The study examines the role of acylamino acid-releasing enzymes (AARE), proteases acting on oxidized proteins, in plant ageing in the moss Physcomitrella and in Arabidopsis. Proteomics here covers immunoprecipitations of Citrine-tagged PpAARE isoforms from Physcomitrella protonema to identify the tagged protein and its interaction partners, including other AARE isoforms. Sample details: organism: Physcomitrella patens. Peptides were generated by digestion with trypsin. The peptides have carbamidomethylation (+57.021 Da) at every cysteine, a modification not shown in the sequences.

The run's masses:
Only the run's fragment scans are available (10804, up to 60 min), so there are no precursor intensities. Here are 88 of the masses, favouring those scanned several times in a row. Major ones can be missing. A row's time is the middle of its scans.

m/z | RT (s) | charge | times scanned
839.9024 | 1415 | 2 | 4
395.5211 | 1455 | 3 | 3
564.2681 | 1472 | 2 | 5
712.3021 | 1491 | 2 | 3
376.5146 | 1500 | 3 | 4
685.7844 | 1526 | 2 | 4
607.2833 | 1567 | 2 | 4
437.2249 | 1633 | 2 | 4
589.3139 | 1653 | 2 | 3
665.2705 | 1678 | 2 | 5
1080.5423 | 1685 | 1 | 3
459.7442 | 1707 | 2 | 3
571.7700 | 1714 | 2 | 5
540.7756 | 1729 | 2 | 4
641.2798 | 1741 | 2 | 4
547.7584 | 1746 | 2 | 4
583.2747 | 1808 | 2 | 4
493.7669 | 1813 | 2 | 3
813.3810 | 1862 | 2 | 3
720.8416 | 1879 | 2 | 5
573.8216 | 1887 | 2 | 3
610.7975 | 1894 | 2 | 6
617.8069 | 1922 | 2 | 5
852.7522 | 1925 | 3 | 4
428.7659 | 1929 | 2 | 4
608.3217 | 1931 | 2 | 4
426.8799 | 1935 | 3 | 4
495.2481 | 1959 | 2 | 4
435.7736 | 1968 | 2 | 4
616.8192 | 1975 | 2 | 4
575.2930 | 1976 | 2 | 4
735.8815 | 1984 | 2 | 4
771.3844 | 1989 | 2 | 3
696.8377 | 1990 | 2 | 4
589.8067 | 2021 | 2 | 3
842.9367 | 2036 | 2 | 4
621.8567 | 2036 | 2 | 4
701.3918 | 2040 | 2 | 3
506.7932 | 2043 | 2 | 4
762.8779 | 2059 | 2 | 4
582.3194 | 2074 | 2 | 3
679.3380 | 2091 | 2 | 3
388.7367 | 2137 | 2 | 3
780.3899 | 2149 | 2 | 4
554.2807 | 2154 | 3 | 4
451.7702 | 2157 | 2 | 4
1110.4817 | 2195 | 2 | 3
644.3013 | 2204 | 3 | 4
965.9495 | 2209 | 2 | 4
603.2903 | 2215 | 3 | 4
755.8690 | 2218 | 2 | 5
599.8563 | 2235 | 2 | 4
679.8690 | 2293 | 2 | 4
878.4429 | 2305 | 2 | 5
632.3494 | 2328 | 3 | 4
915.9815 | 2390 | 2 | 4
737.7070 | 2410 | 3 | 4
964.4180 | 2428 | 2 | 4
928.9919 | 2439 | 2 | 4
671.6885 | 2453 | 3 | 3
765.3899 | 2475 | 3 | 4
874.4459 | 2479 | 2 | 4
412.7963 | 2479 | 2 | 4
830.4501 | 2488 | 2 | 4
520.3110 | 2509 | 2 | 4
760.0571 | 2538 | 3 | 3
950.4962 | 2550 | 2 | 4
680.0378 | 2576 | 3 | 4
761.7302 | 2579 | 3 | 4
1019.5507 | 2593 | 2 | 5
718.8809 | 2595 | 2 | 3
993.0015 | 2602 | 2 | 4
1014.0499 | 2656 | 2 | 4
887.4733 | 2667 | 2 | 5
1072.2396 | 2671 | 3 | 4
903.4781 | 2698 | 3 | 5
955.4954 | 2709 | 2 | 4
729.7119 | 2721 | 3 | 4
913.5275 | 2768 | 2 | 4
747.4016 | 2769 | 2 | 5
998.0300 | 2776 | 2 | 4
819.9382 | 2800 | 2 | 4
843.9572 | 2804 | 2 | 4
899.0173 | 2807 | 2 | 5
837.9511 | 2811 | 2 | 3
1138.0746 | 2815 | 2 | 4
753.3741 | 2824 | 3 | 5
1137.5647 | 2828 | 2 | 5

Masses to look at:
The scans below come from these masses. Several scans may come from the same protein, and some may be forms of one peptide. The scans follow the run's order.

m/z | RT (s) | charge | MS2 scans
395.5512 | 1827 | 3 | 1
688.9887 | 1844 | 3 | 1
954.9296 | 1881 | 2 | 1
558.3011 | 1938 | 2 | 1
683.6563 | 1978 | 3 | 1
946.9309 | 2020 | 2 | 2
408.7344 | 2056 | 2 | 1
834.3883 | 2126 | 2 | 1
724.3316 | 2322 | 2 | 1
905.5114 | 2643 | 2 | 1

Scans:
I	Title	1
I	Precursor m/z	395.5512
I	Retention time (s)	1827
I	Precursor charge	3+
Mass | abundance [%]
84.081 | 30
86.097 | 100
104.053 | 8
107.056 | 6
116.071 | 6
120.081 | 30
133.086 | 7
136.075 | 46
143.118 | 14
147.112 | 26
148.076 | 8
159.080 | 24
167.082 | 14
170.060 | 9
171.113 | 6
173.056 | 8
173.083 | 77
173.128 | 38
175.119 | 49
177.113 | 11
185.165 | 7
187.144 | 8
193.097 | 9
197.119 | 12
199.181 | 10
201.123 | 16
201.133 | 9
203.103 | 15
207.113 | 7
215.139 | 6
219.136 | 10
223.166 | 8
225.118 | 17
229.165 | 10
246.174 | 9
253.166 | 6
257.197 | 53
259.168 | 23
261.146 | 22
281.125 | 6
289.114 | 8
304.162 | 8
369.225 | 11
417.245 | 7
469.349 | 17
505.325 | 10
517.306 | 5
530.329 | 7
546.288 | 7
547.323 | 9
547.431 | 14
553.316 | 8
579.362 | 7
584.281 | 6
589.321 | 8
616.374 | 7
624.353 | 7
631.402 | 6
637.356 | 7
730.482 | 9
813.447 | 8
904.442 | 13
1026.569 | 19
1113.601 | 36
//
Explained peaks: y1 (175.12), y2 (304.16), y3 (417.25), y4 (530.33), y7 (813.45), y9 (1026.57), y10 (1113.60), Imm-L/I (86.10)
Peptide: ASGRPADILER
Est. probability: 99%
Source protein: ubiquitinyl hydrolase 1 (LOC112288942, A0A7I4A7G7, Physcomitrium patens)

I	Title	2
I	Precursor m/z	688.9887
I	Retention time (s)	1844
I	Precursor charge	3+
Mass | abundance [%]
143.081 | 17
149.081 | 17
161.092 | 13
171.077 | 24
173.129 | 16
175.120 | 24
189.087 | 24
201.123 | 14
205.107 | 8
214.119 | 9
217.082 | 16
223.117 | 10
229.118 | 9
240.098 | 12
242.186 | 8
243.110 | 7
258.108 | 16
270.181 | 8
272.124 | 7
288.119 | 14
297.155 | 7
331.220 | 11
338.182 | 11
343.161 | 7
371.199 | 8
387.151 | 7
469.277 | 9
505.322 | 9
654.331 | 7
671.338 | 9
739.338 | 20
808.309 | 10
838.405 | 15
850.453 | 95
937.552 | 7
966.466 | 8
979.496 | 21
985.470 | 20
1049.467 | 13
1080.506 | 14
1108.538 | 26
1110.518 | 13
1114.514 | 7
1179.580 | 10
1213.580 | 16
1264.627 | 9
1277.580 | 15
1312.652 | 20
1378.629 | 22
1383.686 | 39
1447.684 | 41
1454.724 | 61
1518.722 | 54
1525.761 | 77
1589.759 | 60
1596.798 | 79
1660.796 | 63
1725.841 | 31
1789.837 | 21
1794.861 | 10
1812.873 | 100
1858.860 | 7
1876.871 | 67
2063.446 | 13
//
Explained peaks: y1 (175.12), y2 (331.22), y8 (1049.47), y10 (1277.58), y12 (1447.68), y13 (1518.72), y14 (1589.76), y15 (1660.80), y16 (1789.84), y17 (1876.87), b2 (189.09), y8-CH4SO (985.47), y9-CH4SO (1114.51), y10-CH4SO (1213.58), y11-CH4SO (1312.65), y12-CH4SO (1383.69), y13-CH4SO (1454.72), y14-CH4SO (1525.76), y15-CH4SO (1596.80), y16-CH4SO (1725.84), y17-CH4SO (1812.87), y17-H2O (1858.86), b2-H2O (171.08), b3-H2O (258.11), b4-H2O (387.15), a2 (161.09), internal AAA (214.12), internal AVV (270.18), internal EAA (272.12), internal SEA (288.12), internal EAAA (343.16)
Peptide: STSEAAAAVVESPEM(ox)EERR
Est. probability: 98%
Source protein: 30S ribosomal protein S9, chloroplastic (LOC112286209, A0A2K1K235, Physcomitrium patens)

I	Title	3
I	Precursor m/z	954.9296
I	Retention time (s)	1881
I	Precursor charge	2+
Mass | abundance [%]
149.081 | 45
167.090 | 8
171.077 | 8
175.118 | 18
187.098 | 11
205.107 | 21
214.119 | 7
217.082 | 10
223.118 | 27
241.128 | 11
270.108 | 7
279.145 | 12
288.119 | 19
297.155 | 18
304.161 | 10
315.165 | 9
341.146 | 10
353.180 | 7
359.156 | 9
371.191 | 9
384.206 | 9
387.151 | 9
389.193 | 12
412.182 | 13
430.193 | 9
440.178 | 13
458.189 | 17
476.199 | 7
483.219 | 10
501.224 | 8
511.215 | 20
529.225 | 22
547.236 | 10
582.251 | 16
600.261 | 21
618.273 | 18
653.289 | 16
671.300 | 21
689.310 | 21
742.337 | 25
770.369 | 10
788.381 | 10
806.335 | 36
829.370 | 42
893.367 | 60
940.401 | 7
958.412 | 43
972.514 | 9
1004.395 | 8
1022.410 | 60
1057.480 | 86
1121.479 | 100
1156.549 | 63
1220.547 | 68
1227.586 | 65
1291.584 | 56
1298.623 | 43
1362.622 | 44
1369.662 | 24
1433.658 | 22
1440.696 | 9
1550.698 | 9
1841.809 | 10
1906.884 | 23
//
Compared with scan 2, this peptide measures about 156.10 Da lighter. Recurring here: that scan's y1. Shifted by that mass: scan 2's y8 to 893.37 (y7 here), y10 to 1121.48 (y9 here), y12 to 1291.58 (y11 here), y13 to 1362.62 (y12 here), y14 to 1433.66 (y13 here).
Explained peaks: y1 (175.12), y2 (304.16), y6 (806.34), y7 (893.37), y8 (1022.41), y9 (1121.48), y10 (1220.55), y11 (1291.58), y12 (1362.62), y13 (1433.66), b5 (476.20), b6 (547.24), b7 (618.27), b8 (689.31), b9 (788.38), y6-CH4SO (742.34), y7-CH4SO (829.37), y8-CH4SO (958.41), y8-H2O (1004.40), y9-CH4SO (1057.48), y10-CH4SO (1156.55), y11-CH4SO (1227.59), y12-CH4SO (1298.62), y13-CH4SO (1369.66), y14-CH4SO (1440.70), b2-H2O (171.08), b4-H2O (387.15), b5-H2O (458.19), b6-H2O (529.23), b7-H2O (600.26), b8-H2O (671.30), b9-H2O (770.37), internal AAA (214.12), internal SE (217.08), internal SEA-H2O (270.11), internal SEA (288.12), internal SEAA (359.16)
Peptide: STSEAAAAVVESPEM(ox)EER
Est. probability: 98%
Source protein: 30S ribosomal protein S9, chloroplastic (LOC112286209, A0A2K1K235, Physcomitrium patens)

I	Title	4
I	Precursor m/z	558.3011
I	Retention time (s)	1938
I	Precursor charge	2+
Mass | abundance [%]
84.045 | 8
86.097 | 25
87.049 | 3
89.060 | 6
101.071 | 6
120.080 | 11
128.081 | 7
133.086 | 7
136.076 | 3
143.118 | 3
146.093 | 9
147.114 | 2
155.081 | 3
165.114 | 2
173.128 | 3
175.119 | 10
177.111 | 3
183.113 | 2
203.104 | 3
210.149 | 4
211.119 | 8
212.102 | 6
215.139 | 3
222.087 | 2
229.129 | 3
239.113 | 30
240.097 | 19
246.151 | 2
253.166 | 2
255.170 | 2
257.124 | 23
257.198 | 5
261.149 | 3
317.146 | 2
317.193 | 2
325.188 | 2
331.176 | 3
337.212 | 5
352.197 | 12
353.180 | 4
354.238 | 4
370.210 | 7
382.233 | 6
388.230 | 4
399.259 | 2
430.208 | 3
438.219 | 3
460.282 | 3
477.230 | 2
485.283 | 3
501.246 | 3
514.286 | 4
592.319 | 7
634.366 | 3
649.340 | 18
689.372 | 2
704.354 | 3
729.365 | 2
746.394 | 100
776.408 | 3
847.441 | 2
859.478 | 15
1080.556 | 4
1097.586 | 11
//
Explained peaks: y1 (175.12), y3 (317.19), y4 (388.23), y6 (592.32), y7 (649.34), y8 (746.39), y9 (859.48), b2 (257.12), b3 (370.21), y8-NH3 (729.37), b2-H2O (239.11), b2-NH3 (240.10), b3-H2O (352.20), b3-NH3 (353.18), a1 (101.07), a2 (229.13), internal PG (155.08), internal PGG (212.10), internal LPGG (325.19), internal PGGFA (430.21), internal PGGFAA (501.25), Imm-Q-NH3 (84.05), Imm-L/I (86.10), Imm-F (120.08)
Peptide: QQLPGGFAAAR
Est. probability: 99%
Source protein: 30S ribosomal protein S9, chloroplastic (LOC112286209, A0A2K1K235, Physcomitrium patens)

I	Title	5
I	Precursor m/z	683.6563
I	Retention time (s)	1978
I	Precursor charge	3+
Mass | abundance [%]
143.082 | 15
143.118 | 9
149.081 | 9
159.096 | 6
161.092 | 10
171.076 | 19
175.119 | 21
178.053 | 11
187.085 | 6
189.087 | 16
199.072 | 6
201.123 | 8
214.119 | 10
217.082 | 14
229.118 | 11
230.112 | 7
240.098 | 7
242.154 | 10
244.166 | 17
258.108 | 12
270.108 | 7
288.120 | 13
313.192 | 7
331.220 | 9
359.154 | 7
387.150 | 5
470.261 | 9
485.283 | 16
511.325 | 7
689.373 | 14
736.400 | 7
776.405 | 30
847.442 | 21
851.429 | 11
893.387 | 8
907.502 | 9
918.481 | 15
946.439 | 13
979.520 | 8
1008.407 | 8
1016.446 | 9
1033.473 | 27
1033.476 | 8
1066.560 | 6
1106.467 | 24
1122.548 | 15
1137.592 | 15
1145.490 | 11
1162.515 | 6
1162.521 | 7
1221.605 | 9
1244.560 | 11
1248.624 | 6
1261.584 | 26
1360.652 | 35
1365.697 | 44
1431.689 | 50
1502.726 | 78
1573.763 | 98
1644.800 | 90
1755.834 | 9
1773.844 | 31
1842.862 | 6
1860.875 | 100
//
Relative to scan 2, the neutral mass is about 16.00 Da lighter. The peaks in common include scan 2's b2, y1 and y2. Shifted by that mass: scan 2's y8 to 1033.47, y10 to 1261.58, y12 to 1431.69, y13 to 1502.73, y14 to 1573.76.
Explained peaks: y1 (175.12), y2 (331.22), y7 (946.44), y8 (1033.47), y9 (1162.52), y10 (1261.58), y11 (1360.65), y12 (1431.69), y13 (1502.73), y14 (1573.76), y15 (1644.80), y16 (1773.84), y17 (1860.88), b2 (189.09), y8-NH3 (1016.45), y9-NH3 (1145.49), y10-NH3 (1244.56), y16-H2O (1755.83), y17-H2O (1842.86), b2-H2O (171.08), b3-H2O (258.11), b4-H2O (387.15), a2 (161.09), internal AA (143.08), internal SE-H2O (199.07), internal VE-CO (201.12), internal AAA (214.12), internal SE (217.08), internal VE (229.12), internal SEA-H2O (270.11), internal SEA (288.12), internal SEAA (359.15)
Peptide: STSEAAAAVVESPEMEERR
Est. probability: 99%
Source protein: 30S ribosomal protein S9, chloroplastic (LOC112286209, A0A2K1K235, Physcomitrium patens)

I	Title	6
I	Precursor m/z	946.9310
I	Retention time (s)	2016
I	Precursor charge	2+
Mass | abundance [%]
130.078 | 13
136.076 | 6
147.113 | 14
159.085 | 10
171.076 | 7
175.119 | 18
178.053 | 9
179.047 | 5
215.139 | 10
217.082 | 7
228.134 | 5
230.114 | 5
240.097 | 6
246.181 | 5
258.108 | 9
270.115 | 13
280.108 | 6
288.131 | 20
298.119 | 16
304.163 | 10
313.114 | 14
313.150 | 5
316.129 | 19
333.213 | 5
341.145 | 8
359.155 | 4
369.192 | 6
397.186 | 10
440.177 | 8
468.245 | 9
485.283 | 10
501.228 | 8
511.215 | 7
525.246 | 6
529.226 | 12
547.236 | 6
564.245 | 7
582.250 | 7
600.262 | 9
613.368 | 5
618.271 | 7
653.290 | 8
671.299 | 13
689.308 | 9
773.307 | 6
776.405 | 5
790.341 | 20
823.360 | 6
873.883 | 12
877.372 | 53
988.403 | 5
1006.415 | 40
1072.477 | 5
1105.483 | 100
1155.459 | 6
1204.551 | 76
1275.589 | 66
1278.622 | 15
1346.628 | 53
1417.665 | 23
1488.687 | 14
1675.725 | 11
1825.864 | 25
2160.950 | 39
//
Compared with scan 3, the neutral mass is about 16.00 Da lighter. Recurring here: that scan's b6, b7, b8, y1 and y2. Shifted by that mass: scan 3's y6 to 790.34, y7 to 877.37, y8 to 1006.42, y9 to 1105.48, y10 to 1204.55.
Explained peaks: y1 (175.12), y2 (304.16), y4 (564.25), y6 (790.34), y7 (877.37), y8 (1006.42), y9 (1105.48), y10 (1204.55), y11 (1275.59), y12 (1346.63), y13 (1417.67), y14 (1488.69), b6 (547.24), b7 (618.27), b8 (689.31), y6-NH3 (773.31), y8-H2O (988.40), b2-H2O (171.08), b3-H2O (258.11), b6-H2O (529.23), b7-H2O (600.26), b8-H2O (671.30), internal SE (217.08), internal SEAA (359.16)
Peptide: STSEAAAAVVESPEMEER
Est. probability: 99%
Source protein: 30S ribosomal protein S9, chloroplastic (LOC112286209, A0A2K1K235, Physcomitrium patens)

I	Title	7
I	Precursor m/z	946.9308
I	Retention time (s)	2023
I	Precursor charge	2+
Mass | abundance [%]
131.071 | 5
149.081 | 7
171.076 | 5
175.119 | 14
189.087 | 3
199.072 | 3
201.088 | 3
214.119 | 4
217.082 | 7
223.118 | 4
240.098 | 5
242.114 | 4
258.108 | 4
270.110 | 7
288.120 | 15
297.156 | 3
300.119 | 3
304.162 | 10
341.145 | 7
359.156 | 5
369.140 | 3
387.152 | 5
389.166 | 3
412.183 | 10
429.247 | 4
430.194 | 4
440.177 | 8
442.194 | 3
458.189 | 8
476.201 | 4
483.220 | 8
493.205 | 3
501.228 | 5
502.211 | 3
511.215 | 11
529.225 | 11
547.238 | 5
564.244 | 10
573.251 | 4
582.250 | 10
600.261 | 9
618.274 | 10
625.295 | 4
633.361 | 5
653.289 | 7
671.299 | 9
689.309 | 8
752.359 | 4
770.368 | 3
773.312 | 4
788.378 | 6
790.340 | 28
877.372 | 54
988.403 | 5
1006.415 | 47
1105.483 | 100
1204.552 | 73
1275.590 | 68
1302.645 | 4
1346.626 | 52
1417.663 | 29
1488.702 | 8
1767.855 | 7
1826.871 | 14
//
Same precursor as scan 6 and at about the same time. Recurring here: scan 6's y7, y8, y9, y10, y11, y12, y13 and y14.
Explained peaks: y1 (175.12), y2 (304.16), y4 (564.24), y6 (790.34), y7 (877.37), y8 (1006.42), y9 (1105.48), y10 (1204.55), y11 (1275.59), y12 (1346.63), y13 (1417.66), y14 (1488.70), b2 (189.09), b5 (476.20), b6 (547.24), b7 (618.27), b8 (689.31), b9 (788.38), y6-NH3 (773.31), y8-H2O (988.40), b2-H2O (171.08), b3-H2O (258.11), b4-H2O (387.15), b5-H2O (458.19), b6-H2O (529.23), b7-H2O (600.26), b8-H2O (671.30), b9-H2O (770.37), internal SE-H2O (199.07), internal EA (201.09), internal AAA (214.12), internal SE (217.08), internal SEA-H2O (270.11), internal SEA (288.12), internal SEAA (359.16), internal TSEA (389.17)
Peptide: STSEAAAAVVESPEMEER
Est. probability: 99%
Source protein: 30S ribosomal protein S9, chloroplastic (LOC112286209, A0A2K1K235, Physcomitrium patens)

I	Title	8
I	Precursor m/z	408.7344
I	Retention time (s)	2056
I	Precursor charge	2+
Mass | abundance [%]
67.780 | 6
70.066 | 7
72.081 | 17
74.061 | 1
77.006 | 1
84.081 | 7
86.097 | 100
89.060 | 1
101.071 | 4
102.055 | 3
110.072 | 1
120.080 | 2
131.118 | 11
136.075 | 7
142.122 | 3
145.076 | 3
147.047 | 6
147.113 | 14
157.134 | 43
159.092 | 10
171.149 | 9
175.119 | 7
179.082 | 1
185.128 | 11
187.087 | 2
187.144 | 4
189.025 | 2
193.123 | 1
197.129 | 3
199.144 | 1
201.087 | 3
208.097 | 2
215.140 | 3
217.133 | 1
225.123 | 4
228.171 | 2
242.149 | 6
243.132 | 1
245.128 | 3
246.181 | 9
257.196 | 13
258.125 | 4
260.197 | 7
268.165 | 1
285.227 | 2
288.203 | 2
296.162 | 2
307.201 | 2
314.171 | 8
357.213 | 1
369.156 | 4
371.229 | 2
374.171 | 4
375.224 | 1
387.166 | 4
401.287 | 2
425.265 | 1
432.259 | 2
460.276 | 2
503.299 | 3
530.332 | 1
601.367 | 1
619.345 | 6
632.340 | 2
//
Explained peaks: y1 (147.11), y2 (246.18), y3 (432.26), y4 (503.30), y5 (632.34), b2 (185.13), b3 (314.17), y2-H2O (228.17), b3-H2O (296.16), a2 (157.13), internal EA (201.09), internal LE-CO (215.14), internal LE-H2O (225.12), internal LE (243.13), internal AW (258.13), internal EAW-H2O (369.16), internal EAW (387.17), Imm-V (72.08), Imm-K-NH3 (84.08), Imm-L/I (86.10), Imm-E (102.06), Imm-W (159.09)
Peptide: ALEAWVK
Est. probability: 95%
Source protein: 30S ribosomal protein S9, chloroplastic (LOC112286209, A0A2K1K235, Physcomitrium patens)

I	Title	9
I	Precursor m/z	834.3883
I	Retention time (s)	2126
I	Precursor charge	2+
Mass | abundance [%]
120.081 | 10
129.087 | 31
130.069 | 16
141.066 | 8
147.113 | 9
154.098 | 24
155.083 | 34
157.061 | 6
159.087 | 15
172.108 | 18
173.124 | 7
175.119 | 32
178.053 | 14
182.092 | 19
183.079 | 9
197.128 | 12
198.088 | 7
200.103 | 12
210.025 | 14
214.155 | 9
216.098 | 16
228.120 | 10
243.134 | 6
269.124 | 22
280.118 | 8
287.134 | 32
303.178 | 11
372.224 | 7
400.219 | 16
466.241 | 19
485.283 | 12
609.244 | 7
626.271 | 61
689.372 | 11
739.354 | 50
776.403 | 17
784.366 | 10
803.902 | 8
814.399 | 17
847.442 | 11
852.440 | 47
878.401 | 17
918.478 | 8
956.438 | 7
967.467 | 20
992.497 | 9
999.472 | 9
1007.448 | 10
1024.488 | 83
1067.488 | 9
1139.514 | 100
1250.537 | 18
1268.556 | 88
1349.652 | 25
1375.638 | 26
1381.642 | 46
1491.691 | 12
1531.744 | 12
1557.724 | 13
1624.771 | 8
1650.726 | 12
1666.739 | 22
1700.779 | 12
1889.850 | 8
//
Explained peaks: y1 (175.12), y2 (303.18), y3 (466.24), y4 (626.27), y5 (739.35), y6 (852.44), y7 (967.47), y8 (1024.49), y9 (1139.51), y10 (1268.56), y11 (1381.64), b3 (287.13), b4 (400.22), y4-NH3 (609.24), y10-H2O (1250.54), y12-H2O (1491.69), b2-H2O (141.07), b3-H2O (269.12), a4 (372.22), internal SQ-H2O (198.09), internal SQ (216.10), internal LE (243.13)
Peptide: ASQLEDGDIICYQR
Est. probability: 99%
Source protein: ubiquitinyl hydrolase 1 (LOC112288942, A0A7I4A7G7, Physcomitrium patens)

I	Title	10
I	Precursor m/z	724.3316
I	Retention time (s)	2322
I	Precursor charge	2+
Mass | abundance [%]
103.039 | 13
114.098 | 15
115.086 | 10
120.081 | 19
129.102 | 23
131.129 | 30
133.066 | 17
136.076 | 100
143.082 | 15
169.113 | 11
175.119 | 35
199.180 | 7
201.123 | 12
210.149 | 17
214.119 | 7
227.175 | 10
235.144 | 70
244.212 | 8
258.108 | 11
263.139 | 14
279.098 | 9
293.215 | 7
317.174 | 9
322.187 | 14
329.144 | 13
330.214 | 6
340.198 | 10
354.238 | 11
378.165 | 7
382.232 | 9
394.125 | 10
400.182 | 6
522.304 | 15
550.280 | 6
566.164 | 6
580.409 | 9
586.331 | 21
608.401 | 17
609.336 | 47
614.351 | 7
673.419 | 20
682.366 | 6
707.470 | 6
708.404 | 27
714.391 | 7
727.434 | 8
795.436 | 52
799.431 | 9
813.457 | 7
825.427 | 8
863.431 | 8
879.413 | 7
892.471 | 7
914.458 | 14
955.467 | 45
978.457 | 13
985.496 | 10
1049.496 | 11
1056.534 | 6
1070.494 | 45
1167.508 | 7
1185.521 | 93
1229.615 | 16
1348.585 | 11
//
Explained peaks: y1 (175.12), y2 (322.19), y4 (522.30), y5 (609.34), y6 (708.40), y7 (795.44), y8 (955.47), y9 (1070.49), y10 (1185.52), y11 (1348.59), b2 (263.14), b3 (378.17), y10-H2O (1167.51), a2 (235.14), internal SI (201.12), internal YD (279.10), internal YDD (394.13), Imm-F (120.08), Imm-Y (136.08)
Peptide: VYDDCSVSSIFR
Est. probability: 99%
Source protein: ribose-phosphate diphosphokinase (LOC112276340, A0A2K1IGR9, Physcomitrium patens)

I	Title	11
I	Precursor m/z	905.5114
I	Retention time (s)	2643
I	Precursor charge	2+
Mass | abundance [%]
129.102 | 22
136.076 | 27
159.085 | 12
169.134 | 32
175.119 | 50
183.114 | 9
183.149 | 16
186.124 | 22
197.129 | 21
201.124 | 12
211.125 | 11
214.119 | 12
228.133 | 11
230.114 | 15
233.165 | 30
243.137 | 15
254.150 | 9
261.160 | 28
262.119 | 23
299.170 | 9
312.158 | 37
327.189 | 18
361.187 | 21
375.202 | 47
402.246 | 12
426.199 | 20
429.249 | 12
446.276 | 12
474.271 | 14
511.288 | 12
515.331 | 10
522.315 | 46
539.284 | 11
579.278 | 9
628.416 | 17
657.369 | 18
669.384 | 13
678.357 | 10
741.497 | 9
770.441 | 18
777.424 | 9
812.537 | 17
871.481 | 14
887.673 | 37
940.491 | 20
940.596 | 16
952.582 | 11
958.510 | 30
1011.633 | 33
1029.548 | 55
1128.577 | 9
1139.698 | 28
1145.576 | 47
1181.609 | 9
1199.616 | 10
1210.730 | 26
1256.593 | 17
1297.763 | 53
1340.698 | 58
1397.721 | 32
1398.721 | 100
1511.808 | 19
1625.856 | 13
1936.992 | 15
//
Explained peaks: y1 (175.12), y4 (402.25), y5 (515.33), y6 (628.42), y7 (741.50), y8 (812.54), y9 (940.60), y10 (1011.63), y11 (1139.70), y12 (1210.73), y13 (1297.76), a2 (201.12)
Peptide: VEGGGLSAQAQAILLGVAR
Est. probability: 99%
Source protein: 30S ribosomal protein S9, chloroplastic (LOC112286209, A0A2K1K235, Physcomitrium patens)

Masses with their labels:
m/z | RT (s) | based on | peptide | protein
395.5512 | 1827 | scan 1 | ASGRPADILER | ubiquitinyl hydrolase 1 (A0A7I4A7G7)
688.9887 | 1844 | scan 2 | STSEAAAAVVESPEM(ox)EERR | 30S ribosomal protein S9, chloroplastic (A0A2K1K235)
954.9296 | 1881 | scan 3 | STSEAAAAVVESPEM(ox)EER | 30S ribosomal protein S9, chloroplastic (A0A2K1K235)
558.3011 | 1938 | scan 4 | QQLPGGFAAAR | 30S ribosomal protein S9, chloroplastic (A0A2K1K235)
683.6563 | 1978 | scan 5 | STSEAAAAVVESPEMEERR | 30S ribosomal protein S9, chloroplastic (A0A2K1K235)
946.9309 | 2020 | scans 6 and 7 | STSEAAAAVVESPEMEER | 30S ribosomal protein S9, chloroplastic (A0A2K1K235)
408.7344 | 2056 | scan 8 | ALEAWVK | 30S ribosomal protein S9, chloroplastic (A0A2K1K235)
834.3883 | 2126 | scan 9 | ASQLEDGDIICYQR | ubiquitinyl hydrolase 1 (A0A7I4A7G7)
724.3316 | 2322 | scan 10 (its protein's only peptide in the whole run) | VYDDCSVSSIFR | ribose-phosphate diphosphokinase (A0A2K1IGR9) (rests on one peptide)
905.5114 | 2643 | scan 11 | VEGGGLSAQAQAILLGVAR | 30S ribosomal protein S9, chloroplastic (A0A2K1K235)

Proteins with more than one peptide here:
- Scans 1 and 9: 2 peptides of ubiquitinyl hydrolase 1 (LOC112288942, A0A7I4A7G7, Physcomitrium patens). These scans cover residues 714-724 and 762-775 of its 1118 residues.
- Scans 2, 3, 4, 5, 6, 7, 8 and 11: 5 peptides of 30S ribosomal protein S9, chloroplastic (LOC112286209, A0A2K1K235, Physcomitrium patens). These scans cover residues 65-101 and 164-182 of its 200 residues.